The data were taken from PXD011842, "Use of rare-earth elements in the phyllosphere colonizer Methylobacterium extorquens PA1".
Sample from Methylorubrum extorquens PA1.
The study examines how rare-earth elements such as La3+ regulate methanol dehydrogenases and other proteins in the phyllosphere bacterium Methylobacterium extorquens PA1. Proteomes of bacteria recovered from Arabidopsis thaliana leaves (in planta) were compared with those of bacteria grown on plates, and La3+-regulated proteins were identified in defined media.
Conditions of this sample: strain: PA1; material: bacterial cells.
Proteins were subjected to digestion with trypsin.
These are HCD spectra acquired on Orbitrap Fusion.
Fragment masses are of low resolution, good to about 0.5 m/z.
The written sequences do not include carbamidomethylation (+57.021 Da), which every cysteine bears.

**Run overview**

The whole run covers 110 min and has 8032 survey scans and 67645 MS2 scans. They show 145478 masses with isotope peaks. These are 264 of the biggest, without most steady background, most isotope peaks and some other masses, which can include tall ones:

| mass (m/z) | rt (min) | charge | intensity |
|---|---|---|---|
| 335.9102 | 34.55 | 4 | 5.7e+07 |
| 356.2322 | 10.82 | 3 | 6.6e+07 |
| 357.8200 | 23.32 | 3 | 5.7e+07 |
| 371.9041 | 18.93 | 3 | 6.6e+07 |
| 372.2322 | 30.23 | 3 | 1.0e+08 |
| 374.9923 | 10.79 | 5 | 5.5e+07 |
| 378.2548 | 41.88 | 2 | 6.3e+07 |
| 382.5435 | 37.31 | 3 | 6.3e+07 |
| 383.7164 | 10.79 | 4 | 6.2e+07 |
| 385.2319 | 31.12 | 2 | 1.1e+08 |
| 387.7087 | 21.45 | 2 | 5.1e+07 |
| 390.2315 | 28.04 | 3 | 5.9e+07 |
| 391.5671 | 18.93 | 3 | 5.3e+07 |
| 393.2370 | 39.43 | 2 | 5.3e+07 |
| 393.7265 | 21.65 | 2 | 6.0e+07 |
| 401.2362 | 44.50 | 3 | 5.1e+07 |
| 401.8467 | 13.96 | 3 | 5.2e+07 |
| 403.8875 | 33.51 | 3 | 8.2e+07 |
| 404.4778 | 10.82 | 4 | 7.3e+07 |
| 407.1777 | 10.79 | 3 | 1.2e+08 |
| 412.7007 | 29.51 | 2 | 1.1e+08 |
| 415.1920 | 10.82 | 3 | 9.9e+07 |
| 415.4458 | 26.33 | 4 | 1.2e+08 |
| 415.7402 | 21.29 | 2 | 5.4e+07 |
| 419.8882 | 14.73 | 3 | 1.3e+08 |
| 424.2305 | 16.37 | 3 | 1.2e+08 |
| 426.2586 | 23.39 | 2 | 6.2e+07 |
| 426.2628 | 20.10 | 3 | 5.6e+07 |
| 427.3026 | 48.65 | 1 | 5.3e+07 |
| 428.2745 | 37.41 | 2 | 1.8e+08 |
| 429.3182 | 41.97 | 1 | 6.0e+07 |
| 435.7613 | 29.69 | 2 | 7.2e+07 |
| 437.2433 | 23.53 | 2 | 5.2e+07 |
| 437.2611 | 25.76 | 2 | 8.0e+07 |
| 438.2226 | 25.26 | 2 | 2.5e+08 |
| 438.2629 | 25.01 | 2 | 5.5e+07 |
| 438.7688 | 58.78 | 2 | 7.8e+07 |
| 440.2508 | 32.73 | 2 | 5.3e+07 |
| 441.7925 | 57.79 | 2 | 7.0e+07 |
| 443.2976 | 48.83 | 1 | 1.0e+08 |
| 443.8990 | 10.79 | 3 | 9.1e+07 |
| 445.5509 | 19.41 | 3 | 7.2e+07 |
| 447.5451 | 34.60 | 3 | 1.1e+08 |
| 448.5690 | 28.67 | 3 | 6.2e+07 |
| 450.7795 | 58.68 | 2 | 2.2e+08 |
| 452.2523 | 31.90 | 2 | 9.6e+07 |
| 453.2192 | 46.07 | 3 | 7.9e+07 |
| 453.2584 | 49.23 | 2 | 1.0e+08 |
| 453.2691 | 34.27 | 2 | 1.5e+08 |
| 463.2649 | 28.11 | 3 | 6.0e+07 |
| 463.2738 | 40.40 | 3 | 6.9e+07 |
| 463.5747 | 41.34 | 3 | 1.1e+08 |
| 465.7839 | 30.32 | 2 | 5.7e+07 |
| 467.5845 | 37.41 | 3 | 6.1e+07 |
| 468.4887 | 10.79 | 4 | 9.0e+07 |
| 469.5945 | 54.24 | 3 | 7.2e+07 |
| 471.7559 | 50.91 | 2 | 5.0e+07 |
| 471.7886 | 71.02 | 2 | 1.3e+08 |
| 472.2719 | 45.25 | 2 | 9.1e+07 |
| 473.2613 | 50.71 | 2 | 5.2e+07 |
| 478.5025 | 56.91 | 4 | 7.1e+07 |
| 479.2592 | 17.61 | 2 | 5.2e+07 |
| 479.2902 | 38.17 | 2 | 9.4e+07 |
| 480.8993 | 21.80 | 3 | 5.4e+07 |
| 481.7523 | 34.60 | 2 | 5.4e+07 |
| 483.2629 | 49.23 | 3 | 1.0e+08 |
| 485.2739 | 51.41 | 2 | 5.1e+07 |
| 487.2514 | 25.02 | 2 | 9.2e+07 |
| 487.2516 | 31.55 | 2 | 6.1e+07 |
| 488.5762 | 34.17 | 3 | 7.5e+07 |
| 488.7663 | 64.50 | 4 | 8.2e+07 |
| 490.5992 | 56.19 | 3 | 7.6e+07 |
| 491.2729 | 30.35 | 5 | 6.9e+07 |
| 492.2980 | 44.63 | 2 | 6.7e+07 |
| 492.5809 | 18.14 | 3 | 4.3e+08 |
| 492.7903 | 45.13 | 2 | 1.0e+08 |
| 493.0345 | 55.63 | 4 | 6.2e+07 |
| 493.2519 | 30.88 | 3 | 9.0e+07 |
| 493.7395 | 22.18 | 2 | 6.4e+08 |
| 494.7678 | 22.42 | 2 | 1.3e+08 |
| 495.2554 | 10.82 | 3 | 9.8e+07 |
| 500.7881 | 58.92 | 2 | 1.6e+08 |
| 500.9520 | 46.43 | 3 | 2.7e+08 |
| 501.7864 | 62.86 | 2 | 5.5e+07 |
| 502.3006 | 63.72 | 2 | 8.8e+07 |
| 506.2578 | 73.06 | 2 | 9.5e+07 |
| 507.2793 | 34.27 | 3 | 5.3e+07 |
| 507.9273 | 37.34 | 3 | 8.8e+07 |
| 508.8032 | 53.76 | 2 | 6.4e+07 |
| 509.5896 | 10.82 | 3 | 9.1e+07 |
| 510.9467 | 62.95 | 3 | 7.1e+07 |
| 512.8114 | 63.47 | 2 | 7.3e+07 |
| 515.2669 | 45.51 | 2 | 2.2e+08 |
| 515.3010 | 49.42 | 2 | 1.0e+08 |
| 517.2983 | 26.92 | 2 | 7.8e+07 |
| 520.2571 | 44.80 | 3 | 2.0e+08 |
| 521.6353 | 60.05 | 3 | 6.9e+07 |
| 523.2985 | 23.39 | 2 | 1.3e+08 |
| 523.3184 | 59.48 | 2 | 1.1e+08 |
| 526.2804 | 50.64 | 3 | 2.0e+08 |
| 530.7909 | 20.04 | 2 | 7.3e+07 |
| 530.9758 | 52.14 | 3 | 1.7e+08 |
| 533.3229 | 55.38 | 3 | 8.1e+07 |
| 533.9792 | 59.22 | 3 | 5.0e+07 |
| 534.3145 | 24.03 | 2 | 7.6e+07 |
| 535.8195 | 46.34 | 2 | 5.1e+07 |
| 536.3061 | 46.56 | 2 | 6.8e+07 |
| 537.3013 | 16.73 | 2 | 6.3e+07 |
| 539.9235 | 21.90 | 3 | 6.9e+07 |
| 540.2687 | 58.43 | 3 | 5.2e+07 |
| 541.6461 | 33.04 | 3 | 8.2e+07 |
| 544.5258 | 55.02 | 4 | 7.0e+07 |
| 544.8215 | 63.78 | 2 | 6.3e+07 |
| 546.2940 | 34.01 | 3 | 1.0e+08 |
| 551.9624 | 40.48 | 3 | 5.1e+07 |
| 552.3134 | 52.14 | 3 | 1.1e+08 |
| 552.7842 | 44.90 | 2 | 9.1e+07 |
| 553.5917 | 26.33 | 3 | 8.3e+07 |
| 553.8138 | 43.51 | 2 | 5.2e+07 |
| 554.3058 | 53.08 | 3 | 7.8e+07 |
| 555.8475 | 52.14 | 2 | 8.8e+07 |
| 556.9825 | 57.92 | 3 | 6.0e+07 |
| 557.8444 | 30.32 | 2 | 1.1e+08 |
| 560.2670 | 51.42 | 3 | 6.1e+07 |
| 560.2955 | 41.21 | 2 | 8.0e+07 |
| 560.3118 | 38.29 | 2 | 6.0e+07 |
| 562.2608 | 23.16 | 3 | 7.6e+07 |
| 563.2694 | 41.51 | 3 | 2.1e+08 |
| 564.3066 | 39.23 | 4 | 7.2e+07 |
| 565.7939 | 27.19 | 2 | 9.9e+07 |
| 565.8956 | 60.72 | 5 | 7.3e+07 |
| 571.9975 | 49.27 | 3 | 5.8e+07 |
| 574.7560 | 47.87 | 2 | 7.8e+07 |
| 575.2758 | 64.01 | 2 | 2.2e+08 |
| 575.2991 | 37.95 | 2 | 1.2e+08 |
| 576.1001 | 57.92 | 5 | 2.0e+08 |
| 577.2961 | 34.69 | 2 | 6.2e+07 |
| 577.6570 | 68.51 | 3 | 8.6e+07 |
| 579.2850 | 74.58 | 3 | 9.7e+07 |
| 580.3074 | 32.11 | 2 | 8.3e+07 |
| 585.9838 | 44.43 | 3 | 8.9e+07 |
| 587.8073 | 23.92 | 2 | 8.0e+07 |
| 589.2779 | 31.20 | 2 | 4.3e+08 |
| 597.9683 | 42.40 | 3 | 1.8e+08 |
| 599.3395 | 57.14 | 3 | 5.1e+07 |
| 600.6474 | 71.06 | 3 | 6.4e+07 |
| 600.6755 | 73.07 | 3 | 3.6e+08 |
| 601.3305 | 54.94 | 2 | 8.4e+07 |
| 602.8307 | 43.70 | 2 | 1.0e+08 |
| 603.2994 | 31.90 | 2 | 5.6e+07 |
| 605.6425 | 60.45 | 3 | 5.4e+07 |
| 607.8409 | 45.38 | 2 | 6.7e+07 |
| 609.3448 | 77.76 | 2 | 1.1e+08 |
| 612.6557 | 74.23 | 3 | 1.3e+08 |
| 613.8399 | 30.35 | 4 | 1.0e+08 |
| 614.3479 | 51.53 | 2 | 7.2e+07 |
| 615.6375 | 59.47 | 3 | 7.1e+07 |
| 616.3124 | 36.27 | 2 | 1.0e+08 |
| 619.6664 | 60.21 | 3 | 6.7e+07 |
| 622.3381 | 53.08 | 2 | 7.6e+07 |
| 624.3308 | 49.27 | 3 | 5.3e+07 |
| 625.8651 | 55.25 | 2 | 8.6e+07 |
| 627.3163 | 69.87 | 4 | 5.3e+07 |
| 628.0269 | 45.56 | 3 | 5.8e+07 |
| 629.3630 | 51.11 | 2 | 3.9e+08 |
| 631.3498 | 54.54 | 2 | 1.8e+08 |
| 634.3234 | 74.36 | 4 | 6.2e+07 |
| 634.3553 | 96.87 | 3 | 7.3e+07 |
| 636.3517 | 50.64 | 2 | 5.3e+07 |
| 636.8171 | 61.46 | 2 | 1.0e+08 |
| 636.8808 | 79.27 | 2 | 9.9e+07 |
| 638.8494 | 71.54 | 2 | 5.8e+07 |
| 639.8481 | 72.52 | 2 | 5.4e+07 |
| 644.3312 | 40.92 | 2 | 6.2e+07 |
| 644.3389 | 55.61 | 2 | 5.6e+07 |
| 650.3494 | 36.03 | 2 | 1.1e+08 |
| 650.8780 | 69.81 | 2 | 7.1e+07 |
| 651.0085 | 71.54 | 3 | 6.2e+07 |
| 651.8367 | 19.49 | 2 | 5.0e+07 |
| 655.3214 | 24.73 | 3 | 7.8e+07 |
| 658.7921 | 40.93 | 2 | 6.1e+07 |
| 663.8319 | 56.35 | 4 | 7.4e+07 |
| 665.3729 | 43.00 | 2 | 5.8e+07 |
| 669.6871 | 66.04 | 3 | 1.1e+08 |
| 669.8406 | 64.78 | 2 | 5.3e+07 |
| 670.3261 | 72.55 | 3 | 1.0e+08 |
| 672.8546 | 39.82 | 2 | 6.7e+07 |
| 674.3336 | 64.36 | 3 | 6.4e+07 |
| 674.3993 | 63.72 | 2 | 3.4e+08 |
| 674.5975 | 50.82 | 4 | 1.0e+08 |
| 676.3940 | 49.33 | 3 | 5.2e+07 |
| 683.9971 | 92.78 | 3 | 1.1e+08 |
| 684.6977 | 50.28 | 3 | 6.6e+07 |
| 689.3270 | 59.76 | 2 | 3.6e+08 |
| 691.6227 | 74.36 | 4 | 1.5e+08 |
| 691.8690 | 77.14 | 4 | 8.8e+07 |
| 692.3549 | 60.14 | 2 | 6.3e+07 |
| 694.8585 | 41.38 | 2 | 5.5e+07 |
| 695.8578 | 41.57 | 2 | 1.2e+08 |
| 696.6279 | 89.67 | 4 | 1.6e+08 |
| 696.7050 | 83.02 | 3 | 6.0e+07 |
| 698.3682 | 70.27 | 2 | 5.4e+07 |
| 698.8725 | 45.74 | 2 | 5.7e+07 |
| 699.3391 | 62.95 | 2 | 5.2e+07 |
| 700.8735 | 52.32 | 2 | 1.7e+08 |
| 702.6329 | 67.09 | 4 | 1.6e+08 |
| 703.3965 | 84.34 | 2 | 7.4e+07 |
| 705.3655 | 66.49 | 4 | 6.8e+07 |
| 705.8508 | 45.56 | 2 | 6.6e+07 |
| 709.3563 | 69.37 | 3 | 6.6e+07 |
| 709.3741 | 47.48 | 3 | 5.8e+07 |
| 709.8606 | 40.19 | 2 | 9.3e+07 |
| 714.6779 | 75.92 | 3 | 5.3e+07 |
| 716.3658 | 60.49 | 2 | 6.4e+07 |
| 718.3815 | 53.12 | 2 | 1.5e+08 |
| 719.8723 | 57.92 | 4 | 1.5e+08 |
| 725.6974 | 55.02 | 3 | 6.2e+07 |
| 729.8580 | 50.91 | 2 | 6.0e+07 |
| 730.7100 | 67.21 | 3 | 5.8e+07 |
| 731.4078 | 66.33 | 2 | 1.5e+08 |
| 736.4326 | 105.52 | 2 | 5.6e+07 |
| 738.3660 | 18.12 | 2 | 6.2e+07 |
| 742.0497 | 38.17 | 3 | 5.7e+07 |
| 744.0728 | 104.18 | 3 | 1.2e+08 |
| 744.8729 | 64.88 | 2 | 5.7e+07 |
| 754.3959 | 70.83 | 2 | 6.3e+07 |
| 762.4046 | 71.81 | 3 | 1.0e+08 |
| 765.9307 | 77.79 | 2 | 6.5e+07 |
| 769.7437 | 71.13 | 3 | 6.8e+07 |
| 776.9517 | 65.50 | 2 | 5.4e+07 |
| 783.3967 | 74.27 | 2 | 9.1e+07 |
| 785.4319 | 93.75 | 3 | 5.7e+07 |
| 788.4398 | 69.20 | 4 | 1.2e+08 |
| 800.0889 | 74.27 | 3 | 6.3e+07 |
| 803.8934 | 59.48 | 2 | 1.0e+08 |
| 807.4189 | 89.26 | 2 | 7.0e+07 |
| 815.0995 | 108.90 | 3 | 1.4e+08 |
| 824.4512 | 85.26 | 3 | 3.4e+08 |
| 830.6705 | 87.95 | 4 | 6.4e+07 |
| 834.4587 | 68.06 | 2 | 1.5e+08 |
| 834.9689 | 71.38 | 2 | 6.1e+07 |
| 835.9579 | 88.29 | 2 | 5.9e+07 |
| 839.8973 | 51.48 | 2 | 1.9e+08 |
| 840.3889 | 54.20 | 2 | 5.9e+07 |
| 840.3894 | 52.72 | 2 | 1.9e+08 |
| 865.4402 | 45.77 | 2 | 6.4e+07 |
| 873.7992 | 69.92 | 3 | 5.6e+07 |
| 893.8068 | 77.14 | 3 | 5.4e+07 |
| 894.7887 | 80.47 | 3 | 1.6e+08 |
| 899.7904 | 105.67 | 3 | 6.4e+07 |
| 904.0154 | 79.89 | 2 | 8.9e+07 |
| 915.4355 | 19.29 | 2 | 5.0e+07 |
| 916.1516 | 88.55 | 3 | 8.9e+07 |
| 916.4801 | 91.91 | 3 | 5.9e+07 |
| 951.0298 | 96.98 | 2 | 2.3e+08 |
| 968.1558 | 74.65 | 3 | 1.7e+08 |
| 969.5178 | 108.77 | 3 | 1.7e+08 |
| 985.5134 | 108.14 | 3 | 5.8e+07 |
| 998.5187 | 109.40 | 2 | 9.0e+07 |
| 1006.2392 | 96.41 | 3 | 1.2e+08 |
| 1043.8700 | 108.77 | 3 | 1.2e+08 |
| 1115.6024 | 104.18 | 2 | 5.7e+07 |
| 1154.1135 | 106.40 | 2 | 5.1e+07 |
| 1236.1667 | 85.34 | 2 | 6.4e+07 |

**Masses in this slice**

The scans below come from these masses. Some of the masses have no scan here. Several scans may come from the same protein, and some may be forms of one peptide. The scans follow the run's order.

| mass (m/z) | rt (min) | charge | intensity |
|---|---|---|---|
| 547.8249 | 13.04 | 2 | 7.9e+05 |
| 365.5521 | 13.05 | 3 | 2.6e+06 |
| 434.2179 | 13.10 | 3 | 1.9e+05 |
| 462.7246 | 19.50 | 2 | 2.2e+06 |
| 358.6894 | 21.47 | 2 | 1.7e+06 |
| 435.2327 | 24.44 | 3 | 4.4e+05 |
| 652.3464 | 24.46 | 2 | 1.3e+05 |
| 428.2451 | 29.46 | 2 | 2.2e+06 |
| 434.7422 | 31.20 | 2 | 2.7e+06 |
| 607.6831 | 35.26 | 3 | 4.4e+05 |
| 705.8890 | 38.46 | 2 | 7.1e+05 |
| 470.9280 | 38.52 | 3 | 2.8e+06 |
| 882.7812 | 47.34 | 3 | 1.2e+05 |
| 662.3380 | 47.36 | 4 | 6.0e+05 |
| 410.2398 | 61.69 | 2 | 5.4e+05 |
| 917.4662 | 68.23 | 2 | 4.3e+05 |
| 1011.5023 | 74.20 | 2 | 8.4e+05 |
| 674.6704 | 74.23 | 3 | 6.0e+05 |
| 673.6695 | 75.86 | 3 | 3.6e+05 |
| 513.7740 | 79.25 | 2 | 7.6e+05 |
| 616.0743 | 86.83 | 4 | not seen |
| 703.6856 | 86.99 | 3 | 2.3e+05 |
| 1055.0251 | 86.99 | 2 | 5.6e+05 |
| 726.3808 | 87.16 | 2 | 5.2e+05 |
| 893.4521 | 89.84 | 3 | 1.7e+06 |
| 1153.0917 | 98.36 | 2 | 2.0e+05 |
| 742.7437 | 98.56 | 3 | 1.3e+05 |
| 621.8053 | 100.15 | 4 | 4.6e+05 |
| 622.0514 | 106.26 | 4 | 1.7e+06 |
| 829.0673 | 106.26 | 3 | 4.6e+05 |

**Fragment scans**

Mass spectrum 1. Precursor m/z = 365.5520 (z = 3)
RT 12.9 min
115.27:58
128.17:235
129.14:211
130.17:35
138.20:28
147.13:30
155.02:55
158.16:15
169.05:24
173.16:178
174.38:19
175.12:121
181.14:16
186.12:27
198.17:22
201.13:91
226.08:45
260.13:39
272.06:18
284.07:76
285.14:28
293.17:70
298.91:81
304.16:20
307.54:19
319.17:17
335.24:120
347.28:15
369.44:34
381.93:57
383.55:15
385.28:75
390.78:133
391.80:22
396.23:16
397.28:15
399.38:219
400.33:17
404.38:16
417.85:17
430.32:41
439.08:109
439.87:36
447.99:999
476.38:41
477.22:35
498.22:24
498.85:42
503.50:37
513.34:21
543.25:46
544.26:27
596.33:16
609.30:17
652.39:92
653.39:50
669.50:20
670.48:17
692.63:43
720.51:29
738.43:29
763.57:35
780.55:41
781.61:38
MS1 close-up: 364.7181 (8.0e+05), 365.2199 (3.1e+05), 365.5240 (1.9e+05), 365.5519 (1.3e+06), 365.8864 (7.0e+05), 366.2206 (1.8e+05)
Ranking:
* VTPQGARPLR | very strong, 99%
Protein: Protease (pqqE, Q49145, Methylorubrum extorquens)
Peak identities:
- 173.16: a2
- 175.12: y1
- 201.13: b2
- 298.91: y8^3+
- 335.24: y6^2+
- 385.28: y3
- 399.38: y7^2+
- 447.99: y8^2+
- 652.39: y6-17
- 653.39: y6-17 iso1
- 669.50: y6

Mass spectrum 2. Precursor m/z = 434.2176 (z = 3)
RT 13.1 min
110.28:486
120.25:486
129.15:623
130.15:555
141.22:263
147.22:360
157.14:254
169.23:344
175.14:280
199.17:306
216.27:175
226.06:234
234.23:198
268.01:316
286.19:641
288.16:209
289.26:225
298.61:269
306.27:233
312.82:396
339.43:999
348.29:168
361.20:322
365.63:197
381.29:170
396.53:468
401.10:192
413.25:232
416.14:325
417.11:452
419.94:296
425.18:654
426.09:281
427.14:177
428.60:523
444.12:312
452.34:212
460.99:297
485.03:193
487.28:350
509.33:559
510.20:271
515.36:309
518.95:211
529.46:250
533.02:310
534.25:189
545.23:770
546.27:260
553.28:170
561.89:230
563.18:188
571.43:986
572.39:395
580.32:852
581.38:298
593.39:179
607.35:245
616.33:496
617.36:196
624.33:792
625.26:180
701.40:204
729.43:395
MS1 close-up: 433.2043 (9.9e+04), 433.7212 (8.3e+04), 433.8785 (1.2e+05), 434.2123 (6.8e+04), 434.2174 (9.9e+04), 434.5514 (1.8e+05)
Ranking: no reliable match

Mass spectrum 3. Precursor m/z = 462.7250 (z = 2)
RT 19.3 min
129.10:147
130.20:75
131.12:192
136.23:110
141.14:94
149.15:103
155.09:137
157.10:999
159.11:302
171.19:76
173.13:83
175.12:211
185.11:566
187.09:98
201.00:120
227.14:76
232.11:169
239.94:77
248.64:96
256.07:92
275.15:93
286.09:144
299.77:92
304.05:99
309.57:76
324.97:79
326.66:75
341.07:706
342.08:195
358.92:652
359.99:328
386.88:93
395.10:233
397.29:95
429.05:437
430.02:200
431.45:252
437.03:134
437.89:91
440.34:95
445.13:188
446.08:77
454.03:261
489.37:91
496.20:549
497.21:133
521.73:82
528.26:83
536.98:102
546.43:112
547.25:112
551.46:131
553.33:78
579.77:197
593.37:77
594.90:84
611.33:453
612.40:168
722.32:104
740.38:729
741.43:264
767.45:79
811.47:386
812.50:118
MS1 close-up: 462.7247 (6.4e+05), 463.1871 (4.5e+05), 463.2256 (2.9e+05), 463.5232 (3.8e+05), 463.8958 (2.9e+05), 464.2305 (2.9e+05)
Ranking:
* LAEDTYGR | very strong, 99%
Protein: Protease (pqqE, Q49145, Methylorubrum extorquens)
Peak identities:
- 136.23: imm. Y
- 157.10: a2 or y1-18
- 175.12: y1
- 185.11: b2
- 232.11: y2
- 248.64: y4^2+
- 286.09: a3
- 395.10: y3
- 429.05: b4
- 454.03: precursor-18^2+
- 496.20: y4
- 497.21: y4 iso1
- 593.37: y5-18
- 611.33: y5
- 612.40: y5 iso1
- 722.32: y6-18 or a7
- 740.38: y6
- 741.43: y6 iso1
- 811.47: y7
- 812.50: y7 iso1

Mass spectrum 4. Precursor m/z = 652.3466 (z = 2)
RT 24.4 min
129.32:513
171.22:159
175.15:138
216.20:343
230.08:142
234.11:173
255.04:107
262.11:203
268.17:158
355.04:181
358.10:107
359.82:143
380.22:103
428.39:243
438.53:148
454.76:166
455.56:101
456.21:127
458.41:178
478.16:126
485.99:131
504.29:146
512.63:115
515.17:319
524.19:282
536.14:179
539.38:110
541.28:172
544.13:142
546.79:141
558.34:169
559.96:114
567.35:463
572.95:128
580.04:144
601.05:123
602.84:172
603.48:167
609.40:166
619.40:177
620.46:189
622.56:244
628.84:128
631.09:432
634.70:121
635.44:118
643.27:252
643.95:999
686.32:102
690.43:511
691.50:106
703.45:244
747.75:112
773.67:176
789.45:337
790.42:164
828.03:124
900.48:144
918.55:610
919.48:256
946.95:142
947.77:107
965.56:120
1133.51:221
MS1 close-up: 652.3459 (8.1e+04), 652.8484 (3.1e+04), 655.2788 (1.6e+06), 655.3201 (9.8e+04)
Ranking:
* VASKEVADLESR | very strong, 99%
Protein: Uncharacterized protein (BK022_10095, A0A1S1P7Y0, Methylorubrum extorquens)
Peak identities:
- 171.22: b2
- 175.15: y1
- 230.08: a3
- 262.11: y2
- 504.29: y4
- 515.17: b5
- 567.35: y10^2+
- 602.84: y11^2+
- 619.40: y5
- 643.27: precursor-18^2+
- 690.43: y6
- 691.50: y6 iso1
- 789.45: y7
- 790.42: y7 iso1
- 900.48: y8-18
- 918.55: y8
- 919.48: y8 iso1
- 1133.51: y10

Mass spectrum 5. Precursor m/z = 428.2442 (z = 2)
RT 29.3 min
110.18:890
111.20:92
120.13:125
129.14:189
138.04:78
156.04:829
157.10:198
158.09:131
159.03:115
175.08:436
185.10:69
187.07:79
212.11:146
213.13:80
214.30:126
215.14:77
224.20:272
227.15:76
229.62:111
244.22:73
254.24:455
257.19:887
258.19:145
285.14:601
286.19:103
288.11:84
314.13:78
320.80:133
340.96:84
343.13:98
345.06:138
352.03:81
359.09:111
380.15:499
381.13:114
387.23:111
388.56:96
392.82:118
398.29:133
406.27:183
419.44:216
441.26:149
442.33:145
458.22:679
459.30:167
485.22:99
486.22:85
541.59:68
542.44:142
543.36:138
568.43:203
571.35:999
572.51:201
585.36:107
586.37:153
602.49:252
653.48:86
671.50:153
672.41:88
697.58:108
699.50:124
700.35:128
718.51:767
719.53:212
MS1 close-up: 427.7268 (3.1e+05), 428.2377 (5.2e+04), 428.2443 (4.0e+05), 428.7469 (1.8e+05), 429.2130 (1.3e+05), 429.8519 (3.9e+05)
Ranking:
* HFLPSVR | moderate, 70%
Peak identities:
- 120.13: imm. F
- 175.08: y1
- 229.62: y4^2+
- 257.19: a2
- 285.14: b2
- 380.15: b3-18
- 381.13: b3-18 iso1
- 398.29: b3
- 419.44: precursor-18^2+
- 441.26: y4-17
- 458.22: y4
- 459.30: y4 iso1
- 571.35: y5
- 572.51: y5 iso1
- 718.51: y6
- 719.53: y6 iso1

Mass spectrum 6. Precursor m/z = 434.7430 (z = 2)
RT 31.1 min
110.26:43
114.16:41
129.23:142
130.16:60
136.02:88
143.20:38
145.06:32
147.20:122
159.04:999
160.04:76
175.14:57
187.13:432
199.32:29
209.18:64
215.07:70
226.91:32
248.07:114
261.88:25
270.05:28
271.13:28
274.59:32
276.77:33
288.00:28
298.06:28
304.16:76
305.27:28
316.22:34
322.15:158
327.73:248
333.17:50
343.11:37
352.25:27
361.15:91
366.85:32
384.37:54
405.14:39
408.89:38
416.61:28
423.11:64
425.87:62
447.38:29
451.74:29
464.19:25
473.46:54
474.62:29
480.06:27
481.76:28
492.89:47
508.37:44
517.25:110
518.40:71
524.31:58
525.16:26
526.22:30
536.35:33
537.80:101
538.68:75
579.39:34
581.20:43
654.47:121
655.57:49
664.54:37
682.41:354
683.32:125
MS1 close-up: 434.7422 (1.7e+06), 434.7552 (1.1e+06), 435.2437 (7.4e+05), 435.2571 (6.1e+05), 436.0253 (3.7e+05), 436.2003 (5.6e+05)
Ranking:
* SVTGYLTK | very strong, 99%
Protein: Protease (pqqE, Q49145, Methylorubrum extorquens)
Peak identities:
- 136.02: imm. Y
- 147.20: y1
- 159.04: a2
- 187.13: b2
- 248.07: y2
- 361.15: y3
- 524.31: y4
- 525.16: y4 iso1
- 682.41: y6
- 683.32: y6 iso1

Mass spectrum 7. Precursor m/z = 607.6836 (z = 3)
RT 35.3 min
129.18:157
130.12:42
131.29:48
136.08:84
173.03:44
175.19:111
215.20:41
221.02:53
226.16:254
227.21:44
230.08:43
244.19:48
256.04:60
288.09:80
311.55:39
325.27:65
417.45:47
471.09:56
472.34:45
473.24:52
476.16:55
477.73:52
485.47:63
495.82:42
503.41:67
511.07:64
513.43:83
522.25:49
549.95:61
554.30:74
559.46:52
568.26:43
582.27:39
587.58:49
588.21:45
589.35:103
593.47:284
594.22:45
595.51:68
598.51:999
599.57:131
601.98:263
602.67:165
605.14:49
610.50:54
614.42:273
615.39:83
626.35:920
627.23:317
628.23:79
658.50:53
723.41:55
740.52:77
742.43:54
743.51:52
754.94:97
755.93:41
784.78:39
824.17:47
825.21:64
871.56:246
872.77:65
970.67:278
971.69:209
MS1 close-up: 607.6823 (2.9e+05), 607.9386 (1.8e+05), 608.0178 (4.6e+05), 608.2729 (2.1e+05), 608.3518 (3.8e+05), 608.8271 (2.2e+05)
Ranking:
* RIAVADPKVEQPTLQR | very strong, 99%
Protein: Protease (pqqE, Q49145, Methylorubrum extorquens)
Peak identities:
- 129.18: a1
- 136.08: b2^2+
- 175.19: y1
- 589.35: y10-18^2+
- 598.51: y10^2+
- 601.98: precursor-18^3+
- 614.42: y5
- 615.39: y5 iso1
- 626.35: b6
- 627.23: b6 iso1
- 723.41: b7
- 742.43: y6
- 871.56: y7
- 970.67: y8
- 971.69: y8 iso1

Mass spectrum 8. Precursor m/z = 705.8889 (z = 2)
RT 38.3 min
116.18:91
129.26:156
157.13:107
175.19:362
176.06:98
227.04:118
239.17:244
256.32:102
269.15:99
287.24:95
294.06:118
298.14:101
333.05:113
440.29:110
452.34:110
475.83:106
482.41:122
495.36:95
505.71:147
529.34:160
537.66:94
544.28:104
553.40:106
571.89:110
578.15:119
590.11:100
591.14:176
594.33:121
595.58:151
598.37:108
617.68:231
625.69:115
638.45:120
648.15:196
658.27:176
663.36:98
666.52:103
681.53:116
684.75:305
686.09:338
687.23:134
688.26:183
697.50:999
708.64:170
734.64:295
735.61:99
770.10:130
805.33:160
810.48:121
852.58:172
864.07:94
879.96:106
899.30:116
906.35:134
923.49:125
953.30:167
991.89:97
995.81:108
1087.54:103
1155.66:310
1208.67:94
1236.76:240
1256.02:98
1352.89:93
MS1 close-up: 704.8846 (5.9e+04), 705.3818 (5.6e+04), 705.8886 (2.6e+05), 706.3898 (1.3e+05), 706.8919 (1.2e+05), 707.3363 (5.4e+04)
Ranking:
* RVPEALGAEAIER | very strong, 99%
Protein: Protease (pqqE, Q49145, Methylorubrum extorquens)
Peak identities:
- 129.26: a1
- 157.13: y1-18
- 175.19: y1
- 239.17: b2-17
- 256.32: b2
- 287.24: y2-17
- 482.41: b4
- 553.40: b5
- 638.45: a6
- 666.52: b6
- 923.49: b9
- 1155.66: y11
- 1236.76: b12

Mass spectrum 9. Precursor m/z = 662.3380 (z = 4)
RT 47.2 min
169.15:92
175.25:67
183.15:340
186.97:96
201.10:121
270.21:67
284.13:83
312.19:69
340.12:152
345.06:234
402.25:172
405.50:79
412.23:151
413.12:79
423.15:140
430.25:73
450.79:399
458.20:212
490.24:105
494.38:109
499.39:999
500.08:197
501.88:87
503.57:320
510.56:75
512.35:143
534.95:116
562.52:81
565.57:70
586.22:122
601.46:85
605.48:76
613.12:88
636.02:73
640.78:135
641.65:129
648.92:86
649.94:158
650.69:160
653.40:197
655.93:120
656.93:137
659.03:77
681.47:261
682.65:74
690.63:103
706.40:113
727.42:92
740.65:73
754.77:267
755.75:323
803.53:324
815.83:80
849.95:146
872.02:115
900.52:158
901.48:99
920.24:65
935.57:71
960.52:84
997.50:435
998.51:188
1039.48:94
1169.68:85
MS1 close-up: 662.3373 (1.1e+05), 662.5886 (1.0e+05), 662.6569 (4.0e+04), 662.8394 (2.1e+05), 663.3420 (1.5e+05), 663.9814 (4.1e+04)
Ranking:
* SGEAIPATPGTGVPIETAPPPAGEHHR | very strong, 99%
Protein: Uncharacterized protein (KEC54_09765, A0AAX3WJP9, Methylorubrum extorquens)
Peak identities:
- 175.25: y1
- 312.19: y2
- 345.06: b4
- 402.25: y7^2+
- 430.25: a5
- 450.79: y8^2+
- 458.20: b5
- 499.39: y9^2+
- 503.57: y14^3+
- 534.95: y10^2+
- 649.94: y12^2+
- 706.40: y6 or y13^2+
- 727.42: b8
- 754.77: y14^2+
- 803.53: y7
- 900.52: y8
- 901.48: y8 iso1
- 960.52: y19^2+
- 997.50: y9
- 998.51: y9 iso1
- 1039.48: b12
- 1169.68: y11

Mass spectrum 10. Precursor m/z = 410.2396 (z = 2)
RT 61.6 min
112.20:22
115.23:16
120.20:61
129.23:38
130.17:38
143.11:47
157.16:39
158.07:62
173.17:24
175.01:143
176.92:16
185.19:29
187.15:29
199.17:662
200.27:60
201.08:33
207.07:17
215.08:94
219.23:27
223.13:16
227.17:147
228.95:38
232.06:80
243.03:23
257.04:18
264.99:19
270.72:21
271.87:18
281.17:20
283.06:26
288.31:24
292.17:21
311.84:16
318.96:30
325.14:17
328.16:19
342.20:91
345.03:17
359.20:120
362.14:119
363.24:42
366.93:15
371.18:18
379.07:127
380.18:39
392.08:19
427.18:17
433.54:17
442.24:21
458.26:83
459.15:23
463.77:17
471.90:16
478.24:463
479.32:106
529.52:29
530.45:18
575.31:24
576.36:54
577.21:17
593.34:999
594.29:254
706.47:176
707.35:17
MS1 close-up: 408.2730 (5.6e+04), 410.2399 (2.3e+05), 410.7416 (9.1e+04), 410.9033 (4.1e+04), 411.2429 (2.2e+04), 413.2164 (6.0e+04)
Ranking:
* LLDVFGR | very strong, 99%
Protein: L-histidine N(Alpha)-methyltransferase (egtD, A0AAX3WA41, Methylorubrum extorquens)
Peak identities:
- 120.20: imm. F
- 157.16: y1-18
- 158.07: y1-17
- 175.01: y1
- 199.17: a2
- 215.08: y2-17
- 227.17: b2
- 232.06: y2
- 342.20: b3
- 362.14: y3-17
- 363.24: y3-17 iso1
- 379.07: y3
- 380.18: y3 iso1
- 478.24: y4
- 479.32: y4 iso1
- 575.31: y5-18
- 593.34: y5
- 594.29: y5 iso1
- 706.47: y6
- 707.35: y6 iso1

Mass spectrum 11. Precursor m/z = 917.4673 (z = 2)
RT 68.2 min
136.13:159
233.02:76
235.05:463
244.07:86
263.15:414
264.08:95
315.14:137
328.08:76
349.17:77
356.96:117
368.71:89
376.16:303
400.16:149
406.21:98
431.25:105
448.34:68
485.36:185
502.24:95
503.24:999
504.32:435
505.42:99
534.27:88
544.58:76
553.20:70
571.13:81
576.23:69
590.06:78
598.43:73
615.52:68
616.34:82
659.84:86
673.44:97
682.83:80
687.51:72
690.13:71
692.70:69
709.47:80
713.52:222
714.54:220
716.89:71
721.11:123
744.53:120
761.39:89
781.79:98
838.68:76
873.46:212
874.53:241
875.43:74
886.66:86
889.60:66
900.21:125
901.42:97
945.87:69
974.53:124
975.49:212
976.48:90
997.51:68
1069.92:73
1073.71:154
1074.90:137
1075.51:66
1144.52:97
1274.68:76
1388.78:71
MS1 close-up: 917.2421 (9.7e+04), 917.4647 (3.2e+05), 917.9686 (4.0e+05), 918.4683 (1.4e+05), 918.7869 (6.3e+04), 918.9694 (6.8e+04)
Ranking:
* YVLANEAVTCPIPGMAK | very strong, 99%
Protein: Aldo/keto reductase (Mchl_4168, B7L140, Methylorubrum extorquens)
Peak identities:
- 235.05: a2
- 263.15: b2
- 349.17: y3
- 376.16: b3
- 406.21: y4
- 485.36: y5-18
- 503.24: y5
- 504.32: y5 iso1
- 598.43: y6-18
- 616.34: y6
- 673.44: b6-17
- 713.52: y7
- 721.11: y14-18^2+
- 761.39: b7
- 873.46: y8
- 974.53: y9
- 1073.71: y10
- 1144.52: y11

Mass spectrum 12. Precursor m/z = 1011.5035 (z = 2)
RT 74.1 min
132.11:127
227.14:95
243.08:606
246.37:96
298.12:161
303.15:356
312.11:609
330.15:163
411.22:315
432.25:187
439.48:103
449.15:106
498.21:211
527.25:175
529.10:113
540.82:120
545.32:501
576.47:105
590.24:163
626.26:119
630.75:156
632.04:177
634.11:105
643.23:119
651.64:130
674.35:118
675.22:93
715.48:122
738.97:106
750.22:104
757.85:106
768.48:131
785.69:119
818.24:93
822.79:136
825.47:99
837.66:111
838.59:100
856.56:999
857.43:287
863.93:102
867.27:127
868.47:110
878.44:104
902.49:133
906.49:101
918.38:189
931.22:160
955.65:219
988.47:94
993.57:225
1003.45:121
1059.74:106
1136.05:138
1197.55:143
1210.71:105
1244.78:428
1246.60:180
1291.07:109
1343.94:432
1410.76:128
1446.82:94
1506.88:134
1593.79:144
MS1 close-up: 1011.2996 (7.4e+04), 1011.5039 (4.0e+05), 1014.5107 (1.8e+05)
Ranking:
* NQSVSYVCEVPTILEQR | very strong, 99%
Protein: Uncharacterized protein (BK022_10095, A0A1S1P7Y0, Methylorubrum extorquens)
Peak identities:
- 243.08: b2
- 303.15: y2
- 312.11: b3-18
- 330.15: b3
- 411.22: b4-18
- 432.25: y3
- 498.21: b5-18
- 527.25: y4-18
- 545.32: y4
- 856.56: y7
- 857.43: y7 iso1
- 955.65: y8
- 1244.78: y10
- 1246.60: b11-17
- 1343.94: y11
- 1506.88: y12
- 1593.79: y13

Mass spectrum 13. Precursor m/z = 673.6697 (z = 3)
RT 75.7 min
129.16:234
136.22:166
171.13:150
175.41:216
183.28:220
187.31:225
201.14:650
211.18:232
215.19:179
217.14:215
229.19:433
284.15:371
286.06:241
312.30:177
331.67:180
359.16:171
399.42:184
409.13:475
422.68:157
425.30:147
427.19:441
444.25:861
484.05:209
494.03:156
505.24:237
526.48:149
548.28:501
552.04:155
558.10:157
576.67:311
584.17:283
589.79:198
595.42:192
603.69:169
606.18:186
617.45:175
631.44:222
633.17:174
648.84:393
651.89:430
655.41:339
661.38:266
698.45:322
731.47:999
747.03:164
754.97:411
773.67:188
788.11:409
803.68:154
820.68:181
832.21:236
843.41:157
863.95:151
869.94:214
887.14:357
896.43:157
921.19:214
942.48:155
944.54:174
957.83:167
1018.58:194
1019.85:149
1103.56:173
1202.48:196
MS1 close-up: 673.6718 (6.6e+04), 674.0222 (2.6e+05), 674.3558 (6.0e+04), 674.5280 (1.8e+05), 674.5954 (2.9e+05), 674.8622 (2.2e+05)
Ranking:
* EVDTLLDEFAQKADPAEK | strong, 90%
Protein: Uncharacterized protein (BK022_10095, A0A1S1P7Y0, Methylorubrum extorquens)
Peak identities:
- 129.16: y1-18
- 201.14: a2
- 211.18: b2-18
- 229.19: b2
- 427.19: b4-18 or y4-17
- 444.25: y4
- 558.10: b5 or b10-18^2+
- 617.45: y11^2+
- 631.44: b11^2+
- 731.47: y13^2+
- 788.11: y14^2+
- 896.43: y16^2+

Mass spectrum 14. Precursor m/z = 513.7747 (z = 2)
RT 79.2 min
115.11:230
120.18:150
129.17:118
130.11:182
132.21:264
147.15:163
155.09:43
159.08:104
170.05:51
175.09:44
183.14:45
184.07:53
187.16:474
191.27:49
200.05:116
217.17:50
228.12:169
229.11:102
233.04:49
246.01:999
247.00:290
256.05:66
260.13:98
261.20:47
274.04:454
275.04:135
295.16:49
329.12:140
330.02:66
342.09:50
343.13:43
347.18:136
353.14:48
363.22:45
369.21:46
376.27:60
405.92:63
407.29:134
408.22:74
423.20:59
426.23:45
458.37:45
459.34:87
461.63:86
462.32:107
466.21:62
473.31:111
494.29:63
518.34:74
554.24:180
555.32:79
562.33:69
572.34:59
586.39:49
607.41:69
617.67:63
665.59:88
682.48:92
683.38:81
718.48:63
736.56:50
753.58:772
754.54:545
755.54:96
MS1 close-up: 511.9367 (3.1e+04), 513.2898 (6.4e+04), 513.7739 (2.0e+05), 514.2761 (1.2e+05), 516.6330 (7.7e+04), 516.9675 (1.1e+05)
Ranking:
* SWAQFFLK | very strong, 99%
Protein: Aldo/keto reductase (Mchl_4168, B7L140, Methylorubrum extorquens)
Peak identities:
- 120.18: imm. F
- 129.17: y1-18
- 130.11: y1-17
- 147.15: y1
- 159.08: imm. W
- 246.01: a2
- 256.05: b2-18
- 260.13: y2
- 274.04: b2
- 407.29: y3
- 473.31: b4
- 554.24: y4
- 555.32: y4 iso1
- 682.48: y5
- 753.58: y6

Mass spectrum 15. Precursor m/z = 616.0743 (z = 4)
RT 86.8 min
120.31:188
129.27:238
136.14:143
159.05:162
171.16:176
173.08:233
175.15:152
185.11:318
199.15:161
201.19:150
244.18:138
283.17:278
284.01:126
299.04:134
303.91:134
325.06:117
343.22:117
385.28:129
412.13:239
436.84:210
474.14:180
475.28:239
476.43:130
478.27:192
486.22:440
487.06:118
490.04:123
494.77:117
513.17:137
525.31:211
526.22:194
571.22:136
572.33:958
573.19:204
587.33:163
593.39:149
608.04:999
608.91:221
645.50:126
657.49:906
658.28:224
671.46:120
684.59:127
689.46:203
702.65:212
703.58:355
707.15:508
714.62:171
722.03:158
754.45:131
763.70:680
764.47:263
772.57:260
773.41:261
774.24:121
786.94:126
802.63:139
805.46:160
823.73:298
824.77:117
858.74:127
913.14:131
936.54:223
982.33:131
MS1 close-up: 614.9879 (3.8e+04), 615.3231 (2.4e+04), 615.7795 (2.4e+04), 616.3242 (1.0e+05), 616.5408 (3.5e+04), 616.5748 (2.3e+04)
Ranking:
* FYTPENAILVVAGDVTPDEVRR | very strong, 99%
Protein: Protease (pqqE, Q49145, Methylorubrum extorquens)
Peak identities:
- 136.14: imm. Y
- 175.15: y1
- 283.17: a2
- 412.13: b3
- 486.22: y8^2+
- 572.33: y10^2+
- 608.04: y11^2+
- 657.49: y12^2+
- 707.15: y13^2+
- 754.45: y6-17 or y14-18^2+
- 763.70: y14^2+
- 805.46: b7-18
- 936.54: b8

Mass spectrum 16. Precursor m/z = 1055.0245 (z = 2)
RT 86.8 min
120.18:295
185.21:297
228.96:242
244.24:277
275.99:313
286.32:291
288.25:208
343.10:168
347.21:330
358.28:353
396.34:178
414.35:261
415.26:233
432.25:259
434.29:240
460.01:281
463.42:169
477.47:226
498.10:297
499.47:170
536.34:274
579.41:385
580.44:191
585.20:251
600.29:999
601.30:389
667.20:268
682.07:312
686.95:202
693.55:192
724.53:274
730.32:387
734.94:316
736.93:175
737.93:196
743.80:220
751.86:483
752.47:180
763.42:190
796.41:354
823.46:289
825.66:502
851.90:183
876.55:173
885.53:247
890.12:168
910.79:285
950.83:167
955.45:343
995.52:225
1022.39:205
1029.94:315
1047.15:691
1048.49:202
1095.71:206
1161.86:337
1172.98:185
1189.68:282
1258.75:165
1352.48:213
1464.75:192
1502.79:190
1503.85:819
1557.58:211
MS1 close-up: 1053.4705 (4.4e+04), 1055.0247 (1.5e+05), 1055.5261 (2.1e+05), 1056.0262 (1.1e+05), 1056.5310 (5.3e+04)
Ranking:
* ALAGFFPGSTIGNFEPGEAAR | strong, 90%
Protein: L-histidine N(Alpha)-methyltransferase (egtD, A0AAX3WA41, Methylorubrum extorquens)
Peak identities:
- 120.18: imm. F
- 185.21: b2
- 228.96: y2-17
- 432.25: a5
- 460.01: b5
- 600.29: y6
- 601.30: y6 iso1
- 751.86: y15^2+
- 825.66: y16^2+
- 876.55: y8
- 1047.15: y10
- 1502.79: y15

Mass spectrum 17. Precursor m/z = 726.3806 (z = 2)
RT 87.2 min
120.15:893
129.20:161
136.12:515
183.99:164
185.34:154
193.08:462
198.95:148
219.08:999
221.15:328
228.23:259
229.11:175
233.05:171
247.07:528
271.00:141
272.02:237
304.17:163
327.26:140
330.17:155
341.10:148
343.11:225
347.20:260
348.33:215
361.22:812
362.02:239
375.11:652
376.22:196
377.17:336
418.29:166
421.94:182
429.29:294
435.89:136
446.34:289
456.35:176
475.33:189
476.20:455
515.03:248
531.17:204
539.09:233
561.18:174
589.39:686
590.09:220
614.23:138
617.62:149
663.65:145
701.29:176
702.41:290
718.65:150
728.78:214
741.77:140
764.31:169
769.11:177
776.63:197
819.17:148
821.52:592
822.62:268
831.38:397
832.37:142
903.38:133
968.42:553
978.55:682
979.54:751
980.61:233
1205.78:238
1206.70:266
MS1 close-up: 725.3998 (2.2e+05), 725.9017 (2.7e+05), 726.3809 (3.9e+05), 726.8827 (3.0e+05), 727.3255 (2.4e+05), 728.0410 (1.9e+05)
Ranking:
* VFAGVFEIIN(+0.98)GER | very strong, 98%
Protein: Uncharacterized protein (BK022_10095, A0A1S1P7Y0, Methylorubrum extorquens)
Peak identities:
- 120.15: imm. F
- 219.08: a2
- 247.07: b2
- 304.17: y2
- 347.20: a4
- 361.22: y3
- 375.11: b4
- 376.22: b4 iso1
- 446.34: a5
- 456.35: b5-18
- 476.20: y4
- 589.39: y5
- 702.41: y6
- 831.38: y7
- 832.37: y7 iso1
- 978.55: y8
- 1205.78: y11

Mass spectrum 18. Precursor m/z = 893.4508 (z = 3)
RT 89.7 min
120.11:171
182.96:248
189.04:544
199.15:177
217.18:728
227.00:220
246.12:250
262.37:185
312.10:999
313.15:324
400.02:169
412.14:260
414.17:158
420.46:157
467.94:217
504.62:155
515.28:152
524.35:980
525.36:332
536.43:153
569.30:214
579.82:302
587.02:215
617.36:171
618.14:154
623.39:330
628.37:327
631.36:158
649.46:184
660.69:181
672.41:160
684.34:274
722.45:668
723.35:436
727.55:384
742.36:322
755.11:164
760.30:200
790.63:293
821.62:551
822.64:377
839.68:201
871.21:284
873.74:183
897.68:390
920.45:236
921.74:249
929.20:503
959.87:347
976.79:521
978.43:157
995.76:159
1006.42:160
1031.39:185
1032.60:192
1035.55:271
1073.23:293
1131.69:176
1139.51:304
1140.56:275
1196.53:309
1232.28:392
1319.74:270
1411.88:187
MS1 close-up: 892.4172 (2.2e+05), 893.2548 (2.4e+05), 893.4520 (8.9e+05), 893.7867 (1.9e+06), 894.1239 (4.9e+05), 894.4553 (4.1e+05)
Ranking:
* SEAGGPEVSAFVLDNGLDVVVVPDHR | very strong, 99%
Protein: Protease (pqqE, Q49145, Methylorubrum extorquens)
Peak identities:
- 120.11: imm. F
- 189.04: a2
- 199.15: b2-18
- 217.18: b2
- 312.10: y2 or y5^2+
- 524.35: y4
- 525.36: y4 iso1
- 623.39: y5
- 628.37: b7
- 660.69: y12^2+
- 722.45: y6
- 727.55: b8 or y20^3+
- 821.62: y7
- 871.21: b18-18^2+
- 897.68: y16^2+
- 920.45: b19-18^2+ or y8
- 976.79: y18^2+
- 1032.60: b11
- 1035.55: y9
- 1131.69: b12 or y10-17
- 1139.51: y21^2+
- 1196.53: y23^2+
- 1319.74: y12

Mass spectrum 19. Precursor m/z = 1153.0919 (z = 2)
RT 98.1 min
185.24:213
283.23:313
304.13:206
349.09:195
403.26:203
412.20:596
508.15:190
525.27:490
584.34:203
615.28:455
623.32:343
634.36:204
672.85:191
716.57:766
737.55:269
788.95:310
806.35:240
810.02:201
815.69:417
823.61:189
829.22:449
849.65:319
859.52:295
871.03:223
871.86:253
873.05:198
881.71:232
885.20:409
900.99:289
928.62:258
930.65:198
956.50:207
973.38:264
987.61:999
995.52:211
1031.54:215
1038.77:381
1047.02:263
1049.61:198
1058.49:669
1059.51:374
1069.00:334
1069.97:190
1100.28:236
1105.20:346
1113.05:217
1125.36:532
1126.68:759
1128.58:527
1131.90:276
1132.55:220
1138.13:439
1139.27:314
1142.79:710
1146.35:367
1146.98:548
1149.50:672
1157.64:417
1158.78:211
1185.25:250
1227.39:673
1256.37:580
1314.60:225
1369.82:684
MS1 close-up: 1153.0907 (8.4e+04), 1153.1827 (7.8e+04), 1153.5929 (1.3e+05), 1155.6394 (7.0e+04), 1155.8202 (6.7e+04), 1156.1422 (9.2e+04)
Ranking:
* FYTPENAILVVAGDVTPDEVR | very strong, 99%
Protein: Protease (pqqE, Q49145, Methylorubrum extorquens)
Peak identities:
- 283.23: a2
- 403.26: y3
- 412.20: b3
- 615.28: y5
- 716.57: y6
- 806.35: b7-17
- 815.69: y7
- 823.61: b7
- 930.65: y8
- 987.61: y9
- 1031.54: b9-18
- 1049.61: b9
- 1058.49: y10
- 1059.51: y10 iso1
- 1157.64: y11
- 1158.78: y11 iso1
- 1369.82: y13

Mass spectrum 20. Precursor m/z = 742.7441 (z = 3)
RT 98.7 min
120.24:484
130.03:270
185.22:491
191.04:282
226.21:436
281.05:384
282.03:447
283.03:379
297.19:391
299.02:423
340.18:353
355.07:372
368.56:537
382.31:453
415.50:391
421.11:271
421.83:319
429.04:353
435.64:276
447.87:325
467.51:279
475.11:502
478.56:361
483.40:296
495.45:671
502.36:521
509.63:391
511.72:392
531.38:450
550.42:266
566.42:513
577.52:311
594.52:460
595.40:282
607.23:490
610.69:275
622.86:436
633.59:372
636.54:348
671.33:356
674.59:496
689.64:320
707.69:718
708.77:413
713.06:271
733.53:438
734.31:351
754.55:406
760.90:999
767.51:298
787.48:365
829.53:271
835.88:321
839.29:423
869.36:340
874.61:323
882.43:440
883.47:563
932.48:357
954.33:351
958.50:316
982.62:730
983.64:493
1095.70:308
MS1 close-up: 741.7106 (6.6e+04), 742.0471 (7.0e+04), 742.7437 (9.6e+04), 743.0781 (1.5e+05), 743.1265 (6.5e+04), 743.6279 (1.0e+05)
Ranking:
* GPALAALLPQGAALVEFGSGSTAK | strong, 90%
Protein: L-histidine N(Alpha)-methyltransferase (egtD, A0AAX3WA41, Methylorubrum extorquens)
Peak identities:
- 120.24: imm. F
- 130.03: y1-17
- 226.21: b3
- 550.42: y6
- 566.42: b13^2+
- 594.52: b7
- 607.23: y7
- 610.69: y13-18^2+
- 622.86: b14^2+
- 707.69: b8
- 708.77: b8 iso1
- 754.55: y8
- 839.29: b18^2+
- 883.47: y9
- 982.62: y10
- 983.64: y10 iso1
- 1095.70: y11

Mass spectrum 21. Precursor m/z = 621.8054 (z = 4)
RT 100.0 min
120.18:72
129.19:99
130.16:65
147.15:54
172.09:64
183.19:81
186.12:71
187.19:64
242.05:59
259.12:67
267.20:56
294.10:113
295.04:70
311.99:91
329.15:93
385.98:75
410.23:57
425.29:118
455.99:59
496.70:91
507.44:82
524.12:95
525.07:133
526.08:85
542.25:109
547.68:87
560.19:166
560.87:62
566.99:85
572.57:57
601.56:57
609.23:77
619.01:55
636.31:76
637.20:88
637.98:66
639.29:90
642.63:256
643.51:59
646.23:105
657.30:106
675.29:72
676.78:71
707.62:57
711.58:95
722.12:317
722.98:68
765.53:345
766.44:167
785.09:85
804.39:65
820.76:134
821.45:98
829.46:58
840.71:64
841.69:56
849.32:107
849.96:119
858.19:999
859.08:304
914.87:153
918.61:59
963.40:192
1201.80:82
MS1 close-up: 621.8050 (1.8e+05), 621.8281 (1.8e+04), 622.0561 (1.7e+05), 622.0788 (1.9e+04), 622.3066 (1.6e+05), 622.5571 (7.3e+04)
Ranking:
* NGSADDPIGQSGIAHFLEHLMFK | very strong, 99%
Protein: Protease (pqqE, Q49145, Methylorubrum extorquens)
Peak identities:
- 120.18: imm. F
- 129.19: y1-18
- 147.15: y1
- 172.09: b2
- 242.05: b3-17
- 259.12: b3
- 294.10: y2
- 425.29: y3
- 542.25: b6-18
- 560.19: b6
- 572.57: y15^3+
- 601.56: y9^2+
- 637.20: y10^2+
- 639.29: b7-18
- 642.63: b14^2+ or y17^3+
- 657.30: b7
- 675.29: y5
- 722.12: y12^2+
- 765.53: y13^2+
- 804.39: y6
- 829.46: y14^2+
- 858.19: y15^2+
- 914.87: y16^2+
- 963.40: y17^2+
- 1201.80: y9

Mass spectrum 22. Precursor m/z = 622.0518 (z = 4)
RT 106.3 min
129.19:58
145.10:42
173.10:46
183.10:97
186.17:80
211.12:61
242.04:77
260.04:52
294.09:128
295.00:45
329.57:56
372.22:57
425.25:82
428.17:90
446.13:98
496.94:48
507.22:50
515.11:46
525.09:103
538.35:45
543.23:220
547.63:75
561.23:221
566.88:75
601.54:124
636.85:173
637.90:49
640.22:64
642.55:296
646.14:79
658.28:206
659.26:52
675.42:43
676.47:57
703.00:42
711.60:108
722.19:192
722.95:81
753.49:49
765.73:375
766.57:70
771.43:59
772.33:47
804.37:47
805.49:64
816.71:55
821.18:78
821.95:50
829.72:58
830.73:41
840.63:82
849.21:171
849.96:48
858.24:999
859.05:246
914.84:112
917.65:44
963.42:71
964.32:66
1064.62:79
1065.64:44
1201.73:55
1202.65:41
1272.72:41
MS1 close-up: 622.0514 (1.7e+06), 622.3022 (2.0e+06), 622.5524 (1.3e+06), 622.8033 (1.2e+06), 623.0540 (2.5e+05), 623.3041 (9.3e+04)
Relative to scan 21, this peptide measures about 0.99 Da heavier. Recurring here: that scan's y6, y9, y9^2+, y10^2+, y12^2+, y13^2+, y15^2+ and y16^2+.
Ranking:
* N(+0.98)GSADDPIGQSGIAHFLEHLMFK | very strong, 98%
Protein: Protease (pqqE, Q49145, Methylorubrum extorquens)
Peak identities:
- 129.19: y1-18
- 145.10: a2
- 173.10: b2
- 242.04: b3-18
- 260.04: b3
- 294.09: y2
- 425.25: y3
- 428.17: b5-18
- 446.13: b5
- 538.35: y4
- 543.23: b6-18
- 561.23: b6
- 601.54: y9^2+
- 636.85: y10^2+
- 640.22: b7-18
- 642.55: y17^3+ or b14^2+
- 658.28: b7
- 659.26: b7 iso1
- 675.42: y5
- 711.60: b15^2+
- 722.19: y12^2+
- 765.73: y13^2+
- 771.43: b8
- 804.37: y6
- 849.21: y15-18^2+
- 858.24: y15^2+
- 914.84: y16^2+
- 917.65: y7
- 1064.62: y8
- 1065.64: y8 iso1
- 1201.73: y9
- 1202.65: y9 iso1
- 1272.72: y10

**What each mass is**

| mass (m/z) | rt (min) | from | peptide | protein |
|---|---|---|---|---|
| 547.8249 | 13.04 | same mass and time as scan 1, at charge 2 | VTPQGARPLR | pqqE |
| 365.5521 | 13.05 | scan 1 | VTPQGARPLR | pqqE |
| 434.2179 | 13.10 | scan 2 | unassigned | - |
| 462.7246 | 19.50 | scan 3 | LAEDTYGR | pqqE |
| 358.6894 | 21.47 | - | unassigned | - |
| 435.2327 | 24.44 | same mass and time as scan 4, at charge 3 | VASKEVADLESR | Uncharacterized protein (A0A1S1P7Y0) |
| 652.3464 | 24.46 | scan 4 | VASKEVADLESR | Uncharacterized protein (A0A1S1P7Y0) |
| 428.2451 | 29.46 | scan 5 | HFLPSVR (uncertain) | - |
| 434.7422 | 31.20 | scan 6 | SVTGYLTK | pqqE |
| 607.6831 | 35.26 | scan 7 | RIAVADPKVEQPTLQR | pqqE |
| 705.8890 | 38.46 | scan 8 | RVPEALGAEAIER | pqqE |
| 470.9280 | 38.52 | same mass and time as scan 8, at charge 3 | RVPEALGAEAIER | pqqE |
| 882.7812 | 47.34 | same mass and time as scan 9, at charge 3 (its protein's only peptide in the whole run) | SGEAIPATPGTGVPIETAPPPAGEHHR | Uncharacterized protein (A0AAX3WJP9) (rests on one peptide) |
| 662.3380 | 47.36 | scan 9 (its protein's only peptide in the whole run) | SGEAIPATPGTGVPIETAPPPAGEHHR | Uncharacterized protein (A0AAX3WJP9) (rests on one peptide) |
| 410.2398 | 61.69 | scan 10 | LLDVFGR | egtD |
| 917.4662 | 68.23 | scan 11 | YVLANEAVTCPIPGMAK | Aldo/keto reductase (B7L140) |
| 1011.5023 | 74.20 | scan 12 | NQSVSYVCEVPTILEQR | Uncharacterized protein (A0A1S1P7Y0) |
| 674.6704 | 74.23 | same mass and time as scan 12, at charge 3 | NQSVSYVCEVPTILEQR | Uncharacterized protein (A0A1S1P7Y0) |
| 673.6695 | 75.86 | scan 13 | EVDTLLDEFAQKADPAEK | Uncharacterized protein (A0A1S1P7Y0) |
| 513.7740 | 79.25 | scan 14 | SWAQFFLK | Aldo/keto reductase (B7L140) |
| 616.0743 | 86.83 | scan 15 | FYTPENAILVVAGDVTPDEVRR | pqqE |
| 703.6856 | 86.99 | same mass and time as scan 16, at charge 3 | ALAGFFPGSTIGNFEPGEAAR | egtD |
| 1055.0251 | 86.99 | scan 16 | ALAGFFPGSTIGNFEPGEAAR | egtD |
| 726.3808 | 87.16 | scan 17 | VFAGVFEIIN(+0.98)GER | Uncharacterized protein (A0A1S1P7Y0) |
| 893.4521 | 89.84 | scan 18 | SEAGGPEVSAFVLDNGLDVVVVPDHR | pqqE |
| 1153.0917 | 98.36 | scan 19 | FYTPENAILVVAGDVTPDEVR | pqqE |
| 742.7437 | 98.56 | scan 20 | GPALAALLPQGAALVEFGSGSTAK | egtD |
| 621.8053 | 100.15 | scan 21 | NGSADDPIGQSGIAHFLEHLMFK | pqqE |
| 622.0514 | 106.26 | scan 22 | N(+0.98)GSADDPIGQSGIAHFLEHLMFK | pqqE |
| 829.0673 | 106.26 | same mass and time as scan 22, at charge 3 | N(+0.98)GSADDPIGQSGIAHFLEHLMFK | pqqE |

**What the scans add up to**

- Scans 1, 3, 6, 7, 8, 15, 18, 19, 21 and 22: 9 peptides of Protease (pqqE, Q49145, Methylorubrum extorquens). These scans cover residues 64-89, 101-123, 248-287, 300-315, 401-413 and 477-484 of its 709 residues.
- Scans 4, 12, 13 and 17: 4 peptides of Uncharacterized protein (BK022_10095, A0A1S1P7Y0, Methylorubrum extorquens). These scans cover residues 81-98, 105-117, 159-170 and 182-198 of its 210 residues.
- Scans 10, 16 and 20: 3 peptides of L-histidine N(Alpha)-methyltransferase (egtD, A0AAX3WA41, Methylorubrum extorquens). These scans cover residues 74-97 and 158-185 of its 325 residues.
- Scans 11 and 14: 2 peptides of Aldo/keto reductase (Mchl_4168, B7L140, Methylorubrum extorquens). These scans cover residues 254-278 of its 309 residues.